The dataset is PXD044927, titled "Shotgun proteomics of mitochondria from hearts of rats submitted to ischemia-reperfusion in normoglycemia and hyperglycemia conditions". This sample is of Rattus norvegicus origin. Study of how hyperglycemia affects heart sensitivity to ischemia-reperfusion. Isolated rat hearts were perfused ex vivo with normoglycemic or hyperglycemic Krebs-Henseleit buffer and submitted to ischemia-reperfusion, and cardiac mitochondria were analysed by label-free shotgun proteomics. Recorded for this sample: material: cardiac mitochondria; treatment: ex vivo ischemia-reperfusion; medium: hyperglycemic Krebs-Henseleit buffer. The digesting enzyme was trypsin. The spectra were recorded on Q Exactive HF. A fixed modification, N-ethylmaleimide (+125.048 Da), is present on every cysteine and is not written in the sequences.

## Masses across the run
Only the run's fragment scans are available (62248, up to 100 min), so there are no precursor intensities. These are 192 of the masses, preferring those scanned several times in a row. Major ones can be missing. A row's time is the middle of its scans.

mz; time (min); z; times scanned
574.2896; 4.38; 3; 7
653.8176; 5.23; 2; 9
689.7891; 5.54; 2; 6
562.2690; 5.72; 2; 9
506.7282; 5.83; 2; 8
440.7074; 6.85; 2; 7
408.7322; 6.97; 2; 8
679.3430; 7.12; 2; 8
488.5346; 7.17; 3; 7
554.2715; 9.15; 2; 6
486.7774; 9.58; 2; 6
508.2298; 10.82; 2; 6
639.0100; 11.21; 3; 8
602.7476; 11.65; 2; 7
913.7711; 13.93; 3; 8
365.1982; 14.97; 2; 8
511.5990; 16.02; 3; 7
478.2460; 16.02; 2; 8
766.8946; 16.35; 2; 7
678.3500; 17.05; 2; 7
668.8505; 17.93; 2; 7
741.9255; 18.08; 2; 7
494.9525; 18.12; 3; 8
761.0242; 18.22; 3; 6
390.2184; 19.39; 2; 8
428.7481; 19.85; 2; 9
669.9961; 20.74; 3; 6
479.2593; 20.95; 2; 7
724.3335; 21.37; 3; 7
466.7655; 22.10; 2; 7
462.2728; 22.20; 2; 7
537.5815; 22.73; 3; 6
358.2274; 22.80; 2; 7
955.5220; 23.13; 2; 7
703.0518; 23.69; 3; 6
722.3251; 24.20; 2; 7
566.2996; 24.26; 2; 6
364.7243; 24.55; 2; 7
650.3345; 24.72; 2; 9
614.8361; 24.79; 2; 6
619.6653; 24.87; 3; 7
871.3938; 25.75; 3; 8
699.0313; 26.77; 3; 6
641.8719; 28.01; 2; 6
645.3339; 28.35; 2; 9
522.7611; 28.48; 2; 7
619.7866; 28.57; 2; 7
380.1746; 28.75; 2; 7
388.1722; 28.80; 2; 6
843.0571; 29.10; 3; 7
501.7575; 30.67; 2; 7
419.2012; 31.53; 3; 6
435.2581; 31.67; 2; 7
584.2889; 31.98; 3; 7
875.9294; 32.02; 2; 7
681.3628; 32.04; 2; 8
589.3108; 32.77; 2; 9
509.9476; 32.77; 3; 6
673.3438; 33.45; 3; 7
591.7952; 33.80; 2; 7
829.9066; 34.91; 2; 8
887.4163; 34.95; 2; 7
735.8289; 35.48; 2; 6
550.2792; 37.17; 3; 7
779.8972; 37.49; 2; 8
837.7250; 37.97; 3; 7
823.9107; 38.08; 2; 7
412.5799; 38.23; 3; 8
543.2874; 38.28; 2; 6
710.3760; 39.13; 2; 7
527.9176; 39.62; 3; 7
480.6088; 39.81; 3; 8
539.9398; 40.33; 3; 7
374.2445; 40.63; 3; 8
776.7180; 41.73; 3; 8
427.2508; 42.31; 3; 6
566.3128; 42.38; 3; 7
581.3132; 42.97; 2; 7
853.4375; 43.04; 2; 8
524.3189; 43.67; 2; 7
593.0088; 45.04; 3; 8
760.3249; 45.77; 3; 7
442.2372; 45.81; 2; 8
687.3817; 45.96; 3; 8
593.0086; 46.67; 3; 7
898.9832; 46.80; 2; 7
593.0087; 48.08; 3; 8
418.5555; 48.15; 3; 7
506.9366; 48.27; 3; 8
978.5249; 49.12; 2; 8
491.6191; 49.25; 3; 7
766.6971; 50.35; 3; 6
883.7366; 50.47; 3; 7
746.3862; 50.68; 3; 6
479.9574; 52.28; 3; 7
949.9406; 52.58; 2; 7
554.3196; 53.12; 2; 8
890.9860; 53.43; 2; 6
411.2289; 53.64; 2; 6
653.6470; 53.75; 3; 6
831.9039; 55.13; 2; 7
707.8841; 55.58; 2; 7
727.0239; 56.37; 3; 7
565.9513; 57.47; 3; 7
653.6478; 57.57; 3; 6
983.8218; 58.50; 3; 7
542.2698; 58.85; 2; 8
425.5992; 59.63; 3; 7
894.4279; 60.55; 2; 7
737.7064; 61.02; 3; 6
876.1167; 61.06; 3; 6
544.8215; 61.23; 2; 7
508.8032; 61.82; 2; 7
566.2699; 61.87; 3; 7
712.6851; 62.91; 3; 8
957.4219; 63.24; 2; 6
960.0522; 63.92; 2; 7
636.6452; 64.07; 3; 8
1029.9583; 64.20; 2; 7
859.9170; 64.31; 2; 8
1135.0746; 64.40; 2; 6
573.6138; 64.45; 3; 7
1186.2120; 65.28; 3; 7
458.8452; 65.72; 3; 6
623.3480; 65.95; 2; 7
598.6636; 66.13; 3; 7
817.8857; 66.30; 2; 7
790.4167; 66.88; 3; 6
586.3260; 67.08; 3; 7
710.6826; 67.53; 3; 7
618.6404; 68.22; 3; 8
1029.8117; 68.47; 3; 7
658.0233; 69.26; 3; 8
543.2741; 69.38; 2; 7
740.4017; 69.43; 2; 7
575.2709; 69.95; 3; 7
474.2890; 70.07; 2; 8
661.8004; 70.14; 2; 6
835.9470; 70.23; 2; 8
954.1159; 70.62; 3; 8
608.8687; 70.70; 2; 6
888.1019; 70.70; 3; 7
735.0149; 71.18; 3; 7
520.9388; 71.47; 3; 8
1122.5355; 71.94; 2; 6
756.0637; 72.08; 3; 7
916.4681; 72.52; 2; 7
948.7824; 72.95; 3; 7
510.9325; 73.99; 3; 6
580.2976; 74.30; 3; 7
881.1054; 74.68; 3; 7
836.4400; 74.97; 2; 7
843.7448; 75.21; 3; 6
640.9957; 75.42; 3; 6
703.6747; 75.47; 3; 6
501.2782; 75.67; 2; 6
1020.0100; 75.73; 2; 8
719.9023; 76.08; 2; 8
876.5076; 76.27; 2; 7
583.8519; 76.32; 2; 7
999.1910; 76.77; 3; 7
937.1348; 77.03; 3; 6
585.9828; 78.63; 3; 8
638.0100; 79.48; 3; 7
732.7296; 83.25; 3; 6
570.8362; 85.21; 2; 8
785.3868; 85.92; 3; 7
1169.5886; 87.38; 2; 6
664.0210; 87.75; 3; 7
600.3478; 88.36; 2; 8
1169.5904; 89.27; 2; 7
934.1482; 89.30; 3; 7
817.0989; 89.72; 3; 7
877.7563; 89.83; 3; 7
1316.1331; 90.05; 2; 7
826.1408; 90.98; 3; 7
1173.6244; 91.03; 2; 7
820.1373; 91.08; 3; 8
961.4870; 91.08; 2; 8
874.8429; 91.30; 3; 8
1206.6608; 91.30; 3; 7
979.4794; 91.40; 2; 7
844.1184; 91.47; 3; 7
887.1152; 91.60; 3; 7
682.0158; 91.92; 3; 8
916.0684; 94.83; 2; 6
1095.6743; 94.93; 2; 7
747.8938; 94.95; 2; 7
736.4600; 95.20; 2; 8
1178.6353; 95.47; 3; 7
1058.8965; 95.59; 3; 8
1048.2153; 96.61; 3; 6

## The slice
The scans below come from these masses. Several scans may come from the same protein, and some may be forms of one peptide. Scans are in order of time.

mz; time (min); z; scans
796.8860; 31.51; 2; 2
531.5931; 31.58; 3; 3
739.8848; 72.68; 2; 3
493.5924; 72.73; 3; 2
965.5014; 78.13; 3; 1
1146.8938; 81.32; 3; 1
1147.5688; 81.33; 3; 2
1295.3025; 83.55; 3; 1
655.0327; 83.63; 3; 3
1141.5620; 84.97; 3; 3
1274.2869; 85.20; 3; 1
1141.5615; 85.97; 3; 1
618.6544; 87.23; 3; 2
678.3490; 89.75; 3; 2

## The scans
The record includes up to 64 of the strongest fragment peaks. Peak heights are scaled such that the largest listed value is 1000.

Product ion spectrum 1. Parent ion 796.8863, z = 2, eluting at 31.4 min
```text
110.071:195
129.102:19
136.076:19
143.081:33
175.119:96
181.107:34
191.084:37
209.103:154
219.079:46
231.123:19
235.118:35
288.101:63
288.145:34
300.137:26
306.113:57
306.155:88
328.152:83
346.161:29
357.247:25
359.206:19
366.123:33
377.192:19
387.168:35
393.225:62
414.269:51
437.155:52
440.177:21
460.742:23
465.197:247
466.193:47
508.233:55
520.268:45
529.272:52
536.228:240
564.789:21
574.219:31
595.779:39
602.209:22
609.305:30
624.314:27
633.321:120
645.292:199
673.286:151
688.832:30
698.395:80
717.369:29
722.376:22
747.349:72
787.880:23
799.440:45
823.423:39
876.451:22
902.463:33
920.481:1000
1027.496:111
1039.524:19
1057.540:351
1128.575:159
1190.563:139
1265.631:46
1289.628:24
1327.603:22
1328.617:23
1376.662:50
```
Peptide: VCHAHPTLSEAFR
Confidence: secure, 99%
Assigned peaks:
m/z 110.071: Imm-H
m/z 175.119: y1
m/z 181.107: internal-HA-CO
m/z 209.103: internal-HA
m/z 235.118: internal-HP
m/z 300.137: a2
m/z 306.155: internal-AHP
m/z 346.161: internal-HAH
m/z 366.123: internal-CH
m/z 393.225: y3
m/z 460.742: y8++
m/z 465.197: b3
m/z 508.233: a4
m/z 520.268: y9-H2O++
m/z 529.272: y9++
m/z 536.228: b4
m/z 564.789: y10++
m/z 574.219: internal-CHAH
m/z 609.305: y5
m/z 624.314: y11-H2O++
m/z 633.321: y11++
m/z 645.292: a5
m/z 673.286: b5
m/z 722.376: y6
m/z 747.349: y12++
m/z 787.880: p-H2O++
m/z 823.423: y7
m/z 902.463: y8-H2O
m/z 920.481: y8
m/z 1039.524: y9-H2O
m/z 1057.540: y9
m/z 1128.575: y10
m/z 1265.631: y11
Further peaks fit a co-eluting peptide: SMSVYCTPNKPSR, 2+, precursor 797.87. Ions: b2 219.079, b3 306.113, y6 698.395, y7 799.440, y8 1027.496, y9 1190.563, y10 1289.628, y11 1376.662

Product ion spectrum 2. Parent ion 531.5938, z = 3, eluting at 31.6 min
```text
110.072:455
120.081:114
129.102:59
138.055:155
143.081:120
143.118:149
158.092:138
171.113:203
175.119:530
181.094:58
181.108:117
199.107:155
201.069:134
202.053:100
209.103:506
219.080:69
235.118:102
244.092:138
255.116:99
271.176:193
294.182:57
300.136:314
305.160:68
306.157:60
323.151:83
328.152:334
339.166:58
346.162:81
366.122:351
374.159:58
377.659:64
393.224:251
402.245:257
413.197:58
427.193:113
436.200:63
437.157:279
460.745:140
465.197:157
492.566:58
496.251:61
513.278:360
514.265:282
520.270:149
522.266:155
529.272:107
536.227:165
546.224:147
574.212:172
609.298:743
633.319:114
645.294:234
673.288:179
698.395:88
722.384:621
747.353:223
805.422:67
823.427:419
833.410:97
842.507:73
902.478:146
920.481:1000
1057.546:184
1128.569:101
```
Same neutral mass as scan 1, at another charge and at about the same time. Recurring here: that scan's y7, y8, y8++, y9, y9++, y10, y11++ and y12++.
Peptide: VCHAHPTLSEAFR
Confidence: secure, 99%
Assigned peaks:
m/z 110.072: Imm-H
m/z 120.081: Imm-F
m/z 158.092: y1-NH3
m/z 171.113: internal-PT-CO
m/z 175.119: y1
m/z 181.108: internal-HA-CO
m/z 199.107: internal-PT
m/z 209.103: internal-HA
m/z 235.118: internal-HP
m/z 300.136: a2
m/z 305.160: y2-NH3
m/z 306.157: internal-AHP
m/z 346.162: internal-HAH
m/z 366.122: internal-CH
m/z 393.224: y3
m/z 427.193: b7-H2O++
m/z 436.200: b7++
m/z 437.157: internal-CHA
m/z 460.745: y8++
m/z 465.197: b3
m/z 520.270: y9-H2O++
m/z 522.266: y4
m/z 529.272: y9++
m/z 536.227: b4
m/z 609.298: y5
m/z 633.319: y11++
m/z 645.294: a5
m/z 673.288: b5
m/z 722.384: y6
m/z 747.353: y12++
m/z 805.422: y7-H2O
m/z 823.427: y7
m/z 902.478: y8-H2O
m/z 920.481: y8
m/z 1057.546: y9
m/z 1128.569: y10

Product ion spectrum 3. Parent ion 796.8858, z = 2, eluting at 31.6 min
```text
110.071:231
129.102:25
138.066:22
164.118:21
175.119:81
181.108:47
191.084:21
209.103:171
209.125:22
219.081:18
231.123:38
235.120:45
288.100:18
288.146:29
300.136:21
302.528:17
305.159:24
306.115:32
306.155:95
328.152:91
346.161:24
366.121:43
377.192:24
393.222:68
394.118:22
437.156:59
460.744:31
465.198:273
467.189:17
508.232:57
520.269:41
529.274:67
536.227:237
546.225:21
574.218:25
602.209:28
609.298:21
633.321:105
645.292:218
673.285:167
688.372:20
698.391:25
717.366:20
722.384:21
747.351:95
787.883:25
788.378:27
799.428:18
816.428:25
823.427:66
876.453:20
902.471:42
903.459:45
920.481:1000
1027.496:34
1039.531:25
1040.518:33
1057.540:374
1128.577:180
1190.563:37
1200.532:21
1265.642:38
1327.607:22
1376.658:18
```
The same precursor as scan 1 and at about the same time. Recurring here: scan 1's y8, y8++, y9, y9++, y10, y11, y11++ and y12++.
Peptide: VCHAHPTLSEAFR
Confidence: secure, 99%
Assigned peaks:
m/z 110.071: Imm-H
m/z 175.119: y1
m/z 181.108: internal-HA-CO
m/z 209.103: internal-HA
m/z 235.120: internal-HP
m/z 300.136: a2
m/z 305.159: y2-NH3
m/z 306.155: internal-AHP
m/z 346.161: internal-HAH
m/z 366.121: internal-CH
m/z 393.222: y3
m/z 437.156: internal-CHA
m/z 460.744: y8++
m/z 508.232: a4
m/z 520.269: y9-H2O++
m/z 529.274: y9++
m/z 536.227: b4
m/z 574.218: internal-CHAH
m/z 609.298: y5
m/z 633.321: y11++
m/z 645.292: a5
m/z 673.285: b5
m/z 722.384: y6
m/z 747.351: y12++
m/z 787.883: p-H2O++
m/z 788.378: p-NH3++
m/z 823.427: y7
m/z 902.471: y8-H2O
m/z 903.459: y8-NH3
m/z 920.481: y8
m/z 1039.531: y9-H2O
m/z 1040.518: y9-NH3
m/z 1057.540: y9
m/z 1128.577: y10
m/z 1265.642: y11
Further peaks fit a co-eluting peptide: SMSVYCTPNKPSR, 2+, precursor 797.87. Ions: b2 219.081, y6 698.391, y8 1027.496, y9 1190.563, y11 1376.658

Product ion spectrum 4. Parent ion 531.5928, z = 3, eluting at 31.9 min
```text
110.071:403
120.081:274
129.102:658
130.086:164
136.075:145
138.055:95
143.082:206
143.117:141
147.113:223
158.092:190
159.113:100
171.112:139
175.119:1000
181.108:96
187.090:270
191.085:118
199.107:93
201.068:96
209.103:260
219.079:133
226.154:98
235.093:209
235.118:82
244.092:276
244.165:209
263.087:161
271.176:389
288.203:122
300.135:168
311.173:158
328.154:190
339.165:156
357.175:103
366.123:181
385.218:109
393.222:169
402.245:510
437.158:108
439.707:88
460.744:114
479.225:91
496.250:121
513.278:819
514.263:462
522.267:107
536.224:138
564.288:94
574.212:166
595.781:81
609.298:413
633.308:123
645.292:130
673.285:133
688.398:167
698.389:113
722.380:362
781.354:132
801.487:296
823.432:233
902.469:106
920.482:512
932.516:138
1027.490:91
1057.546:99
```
The same neutral mass as scan 3, in a different charge state and at about the same time. Shared peaks include scan 3's y1, y3, y5, y6, y7, y8, y8++ and y9.
Peptide: VCHAHPTLSEAFR
Confidence: secure, 99%
Assigned peaks:
m/z 110.071: Imm-H
m/z 120.081: Imm-F
m/z 158.092: y1-NH3
m/z 175.119: y1
m/z 300.135: a2
m/z 393.222: y3
m/z 437.158: internal-CHA
m/z 460.744: y8++
m/z 522.267: y4
m/z 536.224: b4
m/z 609.298: y5
m/z 645.292: a5
m/z 673.285: b5
m/z 722.380: y6
m/z 823.432: y7
m/z 902.469: y8-H2O
m/z 920.482: y8
m/z 1057.546: y9

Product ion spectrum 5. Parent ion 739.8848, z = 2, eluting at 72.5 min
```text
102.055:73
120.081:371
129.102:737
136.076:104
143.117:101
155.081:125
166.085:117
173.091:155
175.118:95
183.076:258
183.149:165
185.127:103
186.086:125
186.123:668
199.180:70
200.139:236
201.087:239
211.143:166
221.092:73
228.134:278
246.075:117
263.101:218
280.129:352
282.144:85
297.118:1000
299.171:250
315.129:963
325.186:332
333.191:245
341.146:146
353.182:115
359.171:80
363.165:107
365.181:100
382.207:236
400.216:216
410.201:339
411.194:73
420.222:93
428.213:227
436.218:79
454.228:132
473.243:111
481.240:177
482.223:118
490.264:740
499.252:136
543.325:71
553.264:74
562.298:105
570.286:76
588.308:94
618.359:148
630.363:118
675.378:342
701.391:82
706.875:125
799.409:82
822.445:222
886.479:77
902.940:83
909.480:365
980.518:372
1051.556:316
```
Peptide: EANLAASFGKPINF
Confidence: secure, 99%
Assigned peaks:
m/z 102.055: a1
m/z 120.081: Imm-F
m/z 166.085: y1
m/z 173.091: a2
m/z 183.076: b2-H2O
m/z 183.149: internal-PI-CO
m/z 185.127: internal-LA
m/z 186.086: internal-AN
m/z 186.123: internal-GK
m/z 200.139: internal-NL-CO
m/z 201.087: b2
m/z 211.143: internal-PI
m/z 228.134: internal-NL
m/z 263.101: y2-NH3
m/z 280.129: y2
m/z 297.118: b3-H2O
m/z 299.171: internal-ANL
m/z 315.129: b3
m/z 325.186: internal-PIN
m/z 333.191: internal-FGK
m/z 363.165: internal-ASFG
m/z 400.216: a4
m/z 410.201: b4-H2O
m/z 420.222: internal-SFGK
m/z 428.213: b4
m/z 473.243: y4-NH3
m/z 481.240: b5-H2O
m/z 482.223: b5-NH3
m/z 490.264: y4
m/z 499.252: b5
m/z 553.264: b6-NH3
m/z 570.286: b6
m/z 618.359: y5
m/z 675.378: y6
m/z 822.445: y7
m/z 909.480: y8
m/z 980.518: y9
m/z 1051.556: y10

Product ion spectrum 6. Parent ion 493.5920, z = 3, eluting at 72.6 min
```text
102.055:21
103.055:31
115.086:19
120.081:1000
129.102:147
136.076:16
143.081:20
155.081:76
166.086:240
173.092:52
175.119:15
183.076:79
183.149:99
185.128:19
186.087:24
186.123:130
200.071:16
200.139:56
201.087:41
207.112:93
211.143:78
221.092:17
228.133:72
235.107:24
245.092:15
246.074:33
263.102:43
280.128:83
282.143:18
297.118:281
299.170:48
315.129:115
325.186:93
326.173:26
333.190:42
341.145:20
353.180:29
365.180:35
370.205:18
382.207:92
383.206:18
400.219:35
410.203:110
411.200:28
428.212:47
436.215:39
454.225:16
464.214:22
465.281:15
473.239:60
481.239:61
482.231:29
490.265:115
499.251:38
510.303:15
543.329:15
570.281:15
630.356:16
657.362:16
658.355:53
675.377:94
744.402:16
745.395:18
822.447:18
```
Same neutral mass as scan 5, at another charge and at about the same time. Recurring here: that scan's b4, b5, b6, y1, y2, y4, y6 and y7.
Peptide: EANLAASFGKPINF
Confidence: secure, 99%
Assigned peaks:
m/z 102.055: a1
m/z 115.086: internal-AA-CO
m/z 120.081: Imm-F
m/z 143.081: internal-AA
m/z 166.086: y1
m/z 173.092: a2
m/z 183.076: b2-H2O
m/z 183.149: internal-PI-CO
m/z 185.128: internal-LA
m/z 186.087: internal-AN
m/z 186.123: internal-GK
m/z 200.139: internal-NL-CO
m/z 201.087: b2
m/z 207.112: internal-SF-CO
m/z 211.143: internal-PI
m/z 228.133: internal-NL
m/z 235.107: internal-SF
m/z 263.102: y2-NH3
m/z 280.128: y2
m/z 297.118: b3-H2O
m/z 299.170: internal-ANL
m/z 315.129: b3
m/z 325.186: internal-PIN
m/z 333.190: internal-FGK
m/z 370.205: internal-ANLA
m/z 400.219: a4
m/z 410.203: b4-H2O
m/z 428.212: b4
m/z 473.239: y4-NH3
m/z 481.239: b5-H2O
m/z 490.265: y4
m/z 499.251: b5
m/z 570.281: b6
m/z 658.355: y6-NH3
m/z 675.377: y6
m/z 822.447: y7

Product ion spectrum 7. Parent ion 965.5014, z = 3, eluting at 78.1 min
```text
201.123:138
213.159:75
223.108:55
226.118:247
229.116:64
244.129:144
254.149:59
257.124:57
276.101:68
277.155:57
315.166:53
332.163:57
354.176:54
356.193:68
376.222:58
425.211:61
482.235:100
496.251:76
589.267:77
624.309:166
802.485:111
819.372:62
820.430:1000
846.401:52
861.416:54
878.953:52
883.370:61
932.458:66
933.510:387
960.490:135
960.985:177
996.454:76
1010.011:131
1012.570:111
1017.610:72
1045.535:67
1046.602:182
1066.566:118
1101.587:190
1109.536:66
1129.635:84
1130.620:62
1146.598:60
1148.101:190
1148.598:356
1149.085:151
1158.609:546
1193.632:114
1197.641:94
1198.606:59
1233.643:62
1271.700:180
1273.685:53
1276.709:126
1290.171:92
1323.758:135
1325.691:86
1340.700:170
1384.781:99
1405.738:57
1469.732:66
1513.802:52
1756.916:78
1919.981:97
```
Peptide: GSVAGGAVYLVYDQELLGPSDKSEAVLR via the M+1 peak
Confidence: secure, 99%
Assigned peaks:
m/z 226.118: b3-H2O
m/z 244.129: b3
m/z 257.124: internal-AGGA
m/z 315.166: b4
m/z 354.176: b5-H2O
m/z 376.222: internal-VYL
m/z 482.235: b7-H2O
m/z 802.485: y7
m/z 878.953: y16++
m/z 960.490: y17++
m/z 960.985: y17++ M+1
m/z 1010.011: y18++
m/z 1066.566: y19++
m/z 1101.587: y10
m/z 1148.101: y20++
m/z 1148.598: y20++ M+1
m/z 1158.609: y11
m/z 1197.641: y21++
m/z 1271.700: y12
m/z 1290.171: y24++
m/z 1325.691: y25++
m/z 1384.781: y13
m/z 1513.802: y14
m/z 1756.916: y16
m/z 1919.981: y17

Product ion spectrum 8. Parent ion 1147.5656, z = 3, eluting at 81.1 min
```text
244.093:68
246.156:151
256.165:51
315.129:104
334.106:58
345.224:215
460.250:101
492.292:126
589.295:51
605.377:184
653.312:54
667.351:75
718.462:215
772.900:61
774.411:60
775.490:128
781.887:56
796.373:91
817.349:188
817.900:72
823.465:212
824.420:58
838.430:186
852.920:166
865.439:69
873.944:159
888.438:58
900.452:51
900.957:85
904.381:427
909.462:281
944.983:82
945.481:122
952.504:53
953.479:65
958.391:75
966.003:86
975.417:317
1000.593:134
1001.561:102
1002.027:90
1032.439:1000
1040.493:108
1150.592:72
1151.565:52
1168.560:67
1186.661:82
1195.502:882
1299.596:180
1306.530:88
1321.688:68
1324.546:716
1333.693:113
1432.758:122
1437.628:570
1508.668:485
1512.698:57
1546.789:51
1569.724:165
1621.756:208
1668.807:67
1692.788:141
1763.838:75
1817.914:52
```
Peptide: ILGAHILGPGAGEM[Oxidation]VNEAALALEYGASCEDVAR via the M+2 peak
Confidence: secure, 99%
Assigned peaks:
m/z 244.093: internal-NE
m/z 246.156: y2
m/z 256.165: internal-AAL
m/z 315.129: internal-NEA
m/z 334.106: internal-GEM[Oxidation]
m/z 345.224: y3
m/z 460.250: y4
m/z 492.292: b5
m/z 589.295: y5
m/z 605.377: b6
m/z 667.351: b14++
m/z 718.462: b7
m/z 817.349: y6
m/z 838.430: b17++
m/z 865.439: b18-NH3++
m/z 873.944: b18++
m/z 900.452: b19-H2O++
m/z 900.957: b19-NH3++
m/z 904.381: y7
m/z 909.462: b19++
m/z 958.391: y8-NH3
m/z 966.003: b20++
m/z 975.417: y8
m/z 1000.593: b11
m/z 1032.439: y9
m/z 1186.661: b13
m/z 1195.502: y10
m/z 1306.530: y11-H2O
m/z 1324.546: y11
m/z 1333.693: b14
m/z 1432.758: b15
m/z 1437.628: y12
m/z 1508.668: y13
m/z 1546.789: b16
m/z 1569.724: y30-NH3++
m/z 1621.756: y14
m/z 1692.788: y15
m/z 1763.838: y16
m/z 1817.914: b19

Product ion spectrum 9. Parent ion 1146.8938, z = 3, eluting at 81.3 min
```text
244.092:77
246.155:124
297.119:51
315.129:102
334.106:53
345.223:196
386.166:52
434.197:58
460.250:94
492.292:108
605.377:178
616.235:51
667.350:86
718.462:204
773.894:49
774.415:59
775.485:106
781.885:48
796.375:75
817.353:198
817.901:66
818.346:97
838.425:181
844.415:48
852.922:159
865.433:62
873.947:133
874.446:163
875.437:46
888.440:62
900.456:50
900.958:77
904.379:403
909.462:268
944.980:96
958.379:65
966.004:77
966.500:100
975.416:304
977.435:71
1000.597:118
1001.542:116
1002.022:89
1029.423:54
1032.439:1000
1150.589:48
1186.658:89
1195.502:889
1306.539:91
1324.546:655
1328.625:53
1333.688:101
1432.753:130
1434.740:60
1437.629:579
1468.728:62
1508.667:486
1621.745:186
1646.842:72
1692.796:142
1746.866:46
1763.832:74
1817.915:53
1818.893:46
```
Peptide: ILGAHILGPGAGEM[Oxidation]VNEAALALEYGASCEDVAR
Confidence: secure, 99%
Assigned peaks:
m/z 244.092: internal-NE
m/z 246.155: y2
m/z 297.119: internal-NEA-H2O
m/z 315.129: internal-NEA
m/z 334.106: internal-GEM[Oxidation]
m/z 345.223: y3
m/z 386.166: internal-NEAA
m/z 460.250: y4
m/z 492.292: b5
m/z 605.377: b6
m/z 667.350: b14++
m/z 718.462: b7
m/z 773.894: b16++
m/z 775.485: b8
m/z 817.353: y6
m/z 838.425: b17++
m/z 865.433: b18-NH3++
m/z 873.947: b18++
m/z 874.446: b18++ M+1
m/z 900.456: b19-H2O++
m/z 900.958: b19-NH3++
m/z 904.379: y7
m/z 909.462: b19++
m/z 958.379: y8-NH3
m/z 966.004: b20++
m/z 966.500: b20++ M+1
m/z 975.416: y8
m/z 1000.597: b11
m/z 1032.439: y9
m/z 1186.658: b13
m/z 1195.502: y10
m/z 1306.539: y11-H2O
m/z 1324.546: y11
m/z 1333.688: b14
m/z 1432.753: b15
m/z 1437.629: y12
m/z 1508.667: y13
m/z 1621.745: y14
m/z 1692.796: y15
m/z 1746.866: b18
m/z 1763.832: y16
m/z 1817.915: b19

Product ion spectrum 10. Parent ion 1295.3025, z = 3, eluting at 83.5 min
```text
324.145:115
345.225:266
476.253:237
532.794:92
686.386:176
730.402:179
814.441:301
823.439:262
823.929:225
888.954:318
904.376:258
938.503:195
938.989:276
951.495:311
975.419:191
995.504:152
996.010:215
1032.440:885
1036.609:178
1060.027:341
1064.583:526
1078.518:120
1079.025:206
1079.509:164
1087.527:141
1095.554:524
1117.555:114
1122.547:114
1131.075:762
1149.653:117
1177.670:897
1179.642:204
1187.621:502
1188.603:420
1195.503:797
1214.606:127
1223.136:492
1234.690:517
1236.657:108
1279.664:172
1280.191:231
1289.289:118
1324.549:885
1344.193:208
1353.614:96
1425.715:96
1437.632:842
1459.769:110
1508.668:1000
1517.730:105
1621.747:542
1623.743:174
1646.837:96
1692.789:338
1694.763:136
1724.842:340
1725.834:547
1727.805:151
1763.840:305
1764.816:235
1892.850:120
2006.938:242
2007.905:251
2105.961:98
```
Peptide: STDRILGAHILGPGAGEMVNEAALALEYGASCEDVAR via the M+2 peak
Confidence: secure, 99%
Assigned peaks:
m/z 345.225: y3
m/z 476.253: b9++
m/z 532.794: b10++
m/z 686.386: b6
m/z 730.402: b15++
m/z 814.441: b8
m/z 823.439: b17++
m/z 888.954: b18++
m/z 904.376: y7
m/z 938.503: b19++
m/z 951.495: b9
m/z 975.419: y8
m/z 995.504: b20++
m/z 996.010: b20++ M+1
m/z 1032.440: y9
m/z 1060.027: b21++
m/z 1064.583: b10
m/z 1095.554: b22++
m/z 1122.547: b23-NH3++
m/z 1131.075: b23++
m/z 1177.670: b11
m/z 1187.621: b24++
m/z 1195.503: y10
m/z 1214.606: b25-NH3++
m/z 1223.136: b25++
m/z 1234.690: b12
m/z 1279.664: b26++
m/z 1324.549: y11
m/z 1344.193: b27++
m/z 1425.715: b28++
m/z 1437.632: y12
m/z 1508.668: y13
m/z 1621.747: y14
m/z 1692.789: y15
m/z 1763.840: y16
m/z 1892.850: y17
m/z 2006.938: y18
m/z 2105.961: y19

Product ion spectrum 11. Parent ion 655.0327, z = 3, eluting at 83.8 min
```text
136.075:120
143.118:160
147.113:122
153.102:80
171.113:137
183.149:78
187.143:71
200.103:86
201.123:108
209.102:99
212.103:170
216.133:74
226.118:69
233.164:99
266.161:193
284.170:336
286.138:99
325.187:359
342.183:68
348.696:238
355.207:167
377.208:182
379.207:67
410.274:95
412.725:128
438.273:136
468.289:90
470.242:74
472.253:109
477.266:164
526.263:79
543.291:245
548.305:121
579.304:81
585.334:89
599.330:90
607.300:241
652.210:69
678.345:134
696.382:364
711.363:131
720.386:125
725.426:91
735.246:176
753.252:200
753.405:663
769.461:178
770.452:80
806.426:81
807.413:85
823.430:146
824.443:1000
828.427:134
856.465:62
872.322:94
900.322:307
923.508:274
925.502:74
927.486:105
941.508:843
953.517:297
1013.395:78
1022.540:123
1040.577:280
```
Peptide: IPNIFAIGDVVAGPMLAHK
Confidence: secure, 99%
Assigned peaks:
m/z 143.118: internal-IG-CO
m/z 147.113: y1
m/z 171.113: internal-IG
m/z 183.149: a2
m/z 209.102: internal-AH
m/z 212.103: internal-PN
m/z 226.118: internal-AGP
m/z 266.161: y2-H2O
m/z 284.170: y2
m/z 286.138: internal-IGD
m/z 325.187: b3
m/z 342.183: internal-PML
m/z 348.696: y6++
m/z 355.207: y3
m/z 377.208: y7++
m/z 410.274: a4
m/z 412.725: y8++
m/z 438.273: b4
m/z 468.289: y4
m/z 472.253: internal-PNIF
m/z 543.291: internal-PNIFA
m/z 585.334: b5
m/z 599.330: y5
m/z 696.382: y6
m/z 753.405: y7
m/z 769.461: b7
m/z 807.413: y8-NH3
m/z 824.443: y8
m/z 923.508: y9
m/z 925.502: y18++
m/z 941.508: b9
m/z 1040.577: b10

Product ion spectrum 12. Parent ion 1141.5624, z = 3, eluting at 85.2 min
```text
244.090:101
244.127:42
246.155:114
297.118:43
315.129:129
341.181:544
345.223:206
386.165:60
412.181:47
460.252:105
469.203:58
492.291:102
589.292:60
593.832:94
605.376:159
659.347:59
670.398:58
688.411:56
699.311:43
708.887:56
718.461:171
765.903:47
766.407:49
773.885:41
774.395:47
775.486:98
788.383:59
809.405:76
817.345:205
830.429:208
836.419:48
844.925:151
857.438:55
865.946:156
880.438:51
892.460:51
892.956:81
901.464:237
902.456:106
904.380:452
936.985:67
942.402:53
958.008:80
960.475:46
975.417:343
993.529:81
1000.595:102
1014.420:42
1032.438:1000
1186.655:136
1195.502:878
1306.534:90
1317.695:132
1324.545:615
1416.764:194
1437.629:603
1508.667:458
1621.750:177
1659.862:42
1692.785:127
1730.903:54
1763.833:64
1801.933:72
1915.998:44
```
Relative to scan 9, this peptide measures about 15.99 Da lighter. Recurring here: scan 9's y9, y10, y11, y12, y13, y14, y15 and y16. Moved by the same mass, divided by the ion's charge: that scan's b14 to 1317.695, b14++ to 659.347, b15 to 1416.764, b16++ to 765.903, b17++ to 830.429.
Peptide: ILGAHILGPGAGEMVNEAALALEYGASCEDVAR
Confidence: secure, 99%
Assigned peaks:
m/z 244.090: internal-NE
m/z 246.155: y2
m/z 297.118: internal-NEA-H2O
m/z 315.129: internal-NEA
m/z 345.223: y3
m/z 386.165: internal-NEAA
m/z 412.181: internal-PGAGE
m/z 460.252: y4
m/z 492.291: b5
m/z 589.292: y5
m/z 593.832: b13++
m/z 605.376: b6
m/z 659.347: b14++
m/z 708.887: b15++
m/z 718.461: b7
m/z 765.903: b16++
m/z 766.407: b16++ M+1
m/z 775.486: b8
m/z 817.345: y6
m/z 830.429: b17++
m/z 857.438: b18-NH3++
m/z 865.946: b18++
m/z 892.460: b19-H2O++
m/z 892.956: b19-NH3++
m/z 901.464: b19++
m/z 904.380: y7
m/z 958.008: b20++
m/z 975.417: y8
m/z 993.529: b21++
m/z 1000.595: b11
m/z 1014.420: y9-H2O
m/z 1032.438: y9
m/z 1186.655: b13
m/z 1195.502: y10
m/z 1306.534: y11-H2O
m/z 1317.695: b14
m/z 1324.545: y11
m/z 1416.764: b15
m/z 1437.629: y12
m/z 1508.667: y13
m/z 1621.750: y14
m/z 1659.862: b17
m/z 1692.785: y15
m/z 1763.833: y16
m/z 1801.933: b19

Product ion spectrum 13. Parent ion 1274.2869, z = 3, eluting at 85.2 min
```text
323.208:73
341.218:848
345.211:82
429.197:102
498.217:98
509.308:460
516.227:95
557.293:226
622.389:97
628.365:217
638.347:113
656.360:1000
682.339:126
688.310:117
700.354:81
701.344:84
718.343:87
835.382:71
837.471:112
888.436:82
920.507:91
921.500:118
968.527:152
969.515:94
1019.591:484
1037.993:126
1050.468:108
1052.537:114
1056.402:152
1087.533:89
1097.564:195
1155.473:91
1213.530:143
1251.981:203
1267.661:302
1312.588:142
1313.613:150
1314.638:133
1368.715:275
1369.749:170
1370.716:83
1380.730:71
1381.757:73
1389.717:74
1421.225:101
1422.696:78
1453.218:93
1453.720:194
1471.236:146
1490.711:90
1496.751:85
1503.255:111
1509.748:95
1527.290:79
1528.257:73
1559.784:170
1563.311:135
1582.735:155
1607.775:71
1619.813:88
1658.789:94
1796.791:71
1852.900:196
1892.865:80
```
Peptide: KAEEVVPPAMYQFSQYVCQQTGLEMSQLPAPPK via the M+1 peak
Confidence: probable, 90%
Assigned peaks:
m/z 323.208: y3-H2O
m/z 341.218: y3
m/z 429.197: internal-AEEV
m/z 509.308: y5
m/z 557.293: b5
m/z 622.389: y6
m/z 628.365: a6
m/z 638.347: b6-H2O
m/z 656.360: b6
m/z 688.310: internal-PPAMYQ
m/z 837.471: y8
m/z 921.500: b9
m/z 968.527: y9
m/z 1052.537: b10
m/z 1097.564: y10
m/z 1267.661: y12
m/z 1368.715: y13
m/z 1490.711: b13
m/z 1496.751: y14
m/z 1559.784: b14-H2O
m/z 1582.735: y27++
m/z 1852.900: y16

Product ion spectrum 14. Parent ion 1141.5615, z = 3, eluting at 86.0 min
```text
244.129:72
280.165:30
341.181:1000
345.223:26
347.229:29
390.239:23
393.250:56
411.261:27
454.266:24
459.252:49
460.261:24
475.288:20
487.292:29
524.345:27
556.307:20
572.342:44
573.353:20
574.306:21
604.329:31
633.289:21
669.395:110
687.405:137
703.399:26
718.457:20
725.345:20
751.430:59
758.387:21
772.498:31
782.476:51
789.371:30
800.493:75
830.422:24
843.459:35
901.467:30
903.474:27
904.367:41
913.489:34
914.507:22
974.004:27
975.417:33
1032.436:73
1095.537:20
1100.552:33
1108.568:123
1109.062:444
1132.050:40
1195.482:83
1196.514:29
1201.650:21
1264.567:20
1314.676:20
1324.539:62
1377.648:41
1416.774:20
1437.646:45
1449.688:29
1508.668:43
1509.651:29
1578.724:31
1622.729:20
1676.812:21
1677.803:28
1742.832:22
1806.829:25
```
The same precursor as scan 12. The peaks in common include scan 12's y3, y7, y8, y9, y10, y11, y12 and y13.
Peptide: ILGAHILGPGAGEMVNEAALALEYGASCEDVAR
Confidence: probable, 90%
Assigned peaks:
m/z 345.223: y3
m/z 718.457: b7
m/z 830.422: b17++
m/z 901.467: b19++
m/z 904.367: y7
m/z 975.417: y8
m/z 1032.436: y9
m/z 1195.482: y10
m/z 1324.539: y11
m/z 1416.774: b15
m/z 1437.646: y12
m/z 1508.668: y13

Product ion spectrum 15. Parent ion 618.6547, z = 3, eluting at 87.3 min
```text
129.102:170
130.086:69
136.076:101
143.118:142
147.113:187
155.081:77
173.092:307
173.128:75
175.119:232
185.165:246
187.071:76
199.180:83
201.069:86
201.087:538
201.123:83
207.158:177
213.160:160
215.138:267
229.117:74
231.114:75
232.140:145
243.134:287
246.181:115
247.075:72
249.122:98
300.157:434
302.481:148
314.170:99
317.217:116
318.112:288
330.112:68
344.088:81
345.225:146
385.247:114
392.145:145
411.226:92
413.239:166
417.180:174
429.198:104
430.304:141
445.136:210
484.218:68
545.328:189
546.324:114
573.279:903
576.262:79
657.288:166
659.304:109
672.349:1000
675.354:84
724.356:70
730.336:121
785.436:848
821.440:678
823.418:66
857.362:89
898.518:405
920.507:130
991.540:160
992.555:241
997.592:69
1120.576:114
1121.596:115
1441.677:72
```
Peptide: AEVITCDVLLVCIGR
Confidence: secure, 99%
Assigned peaks:
m/z 173.092: a2
m/z 175.119: y1
m/z 185.165: internal-VI-CO
m/z 201.087: b2
m/z 201.123: internal-EV-CO
m/z 213.160: internal-VI
m/z 215.138: internal-IT
m/z 229.117: internal-EV
m/z 232.140: y2
m/z 300.157: b3
m/z 330.112: internal-TC
m/z 344.088: internal-CD
m/z 345.225: y3
m/z 385.247: a4
m/z 413.239: b4
m/z 445.136: internal-TCD
m/z 573.279: y4
m/z 672.349: y5
m/z 785.436: y6
m/z 857.362: b7
m/z 898.518: y7
m/z 997.592: y8

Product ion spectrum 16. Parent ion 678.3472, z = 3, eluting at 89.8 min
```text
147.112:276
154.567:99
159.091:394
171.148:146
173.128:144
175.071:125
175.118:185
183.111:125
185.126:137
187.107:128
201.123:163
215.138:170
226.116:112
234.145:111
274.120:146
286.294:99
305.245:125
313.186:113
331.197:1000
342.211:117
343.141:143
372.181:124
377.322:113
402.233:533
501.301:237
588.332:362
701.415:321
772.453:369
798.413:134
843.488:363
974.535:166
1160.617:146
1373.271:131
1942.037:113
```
Peptide: DSWNSGIISVMAALSVAPSK
Confidence: probable, 90%
Assigned peaks:
m/z 147.112: y1
m/z 159.091: Imm-W
m/z 173.128: internal-IS-CO
m/z 175.071: a2
m/z 183.111: internal-IS-H2O
m/z 185.126: internal-AL
m/z 187.107: internal-SV
m/z 201.123: internal-IS
m/z 234.145: y2
m/z 274.120: internal-SW
m/z 313.186: y3-H2O
m/z 331.197: y3
m/z 342.211: y7-H2O++
m/z 402.233: y4
m/z 501.301: y5
m/z 588.332: y6
m/z 701.415: y7
m/z 772.453: y8
m/z 843.488: y9
m/z 974.535: y10
m/z 1160.617: y12

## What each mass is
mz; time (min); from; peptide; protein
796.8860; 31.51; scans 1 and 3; VCHAHPTLSEAFR; Dld
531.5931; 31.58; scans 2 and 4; VCHAHPTLSEAFR; Dld
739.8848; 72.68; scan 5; EANLAASFGKPINF; Dld
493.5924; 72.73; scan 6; EANLAASFGKPINF; Dld
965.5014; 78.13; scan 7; GSVAGGAVYLVYDQELLGPSDKSEAVLR via the M+1 peak; Micos13
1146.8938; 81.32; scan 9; ILGAHILGPGAGEM[Oxidation]VNEAALALEYGASCEDVAR; Dld
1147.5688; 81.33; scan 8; ILGAHILGPGAGEM[Oxidation]VNEAALALEYGASCEDVAR via the M+2 peak; Dld
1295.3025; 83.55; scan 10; STDRILGAHILGPGAGEMVNEAALALEYGASCEDVAR via the M+2 peak; Dld
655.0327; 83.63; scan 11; IPNIFAIGDVVAGPMLAHK; Dld
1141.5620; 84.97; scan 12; ILGAHILGPGAGEMVNEAALALEYGASCEDVAR; Dld
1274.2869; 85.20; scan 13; KAEEVVPPAMYQFSQYVCQQTGLEMSQLPAPPK via the M+1 peak; Micos13
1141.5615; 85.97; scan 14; ILGAHILGPGAGEMVNEAALALEYGASCEDVAR; Dld
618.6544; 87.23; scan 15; AEVITCDVLLVCIGR; Dld
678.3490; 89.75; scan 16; DSWNSGIISVMAALSVAPSK; Micos13

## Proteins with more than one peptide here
- Scans 1, 2, 3, 4, 5, 6, 8, 9, 10, 11, 12, 14 and 15: 6 peptides of Dihydrolipoyl dehydrogenase, mitochondrial (Dld, Q6P6R2). These scans cover residues 301-315, 347-365 and 446-509 of its 509 residues.
- Scans 7, 13 and 16: 3 peptides of MICOS complex subunit MIC13 (Micos13, M0R719). These scans cover residues 15-75 and 83-102 of its 119 residues.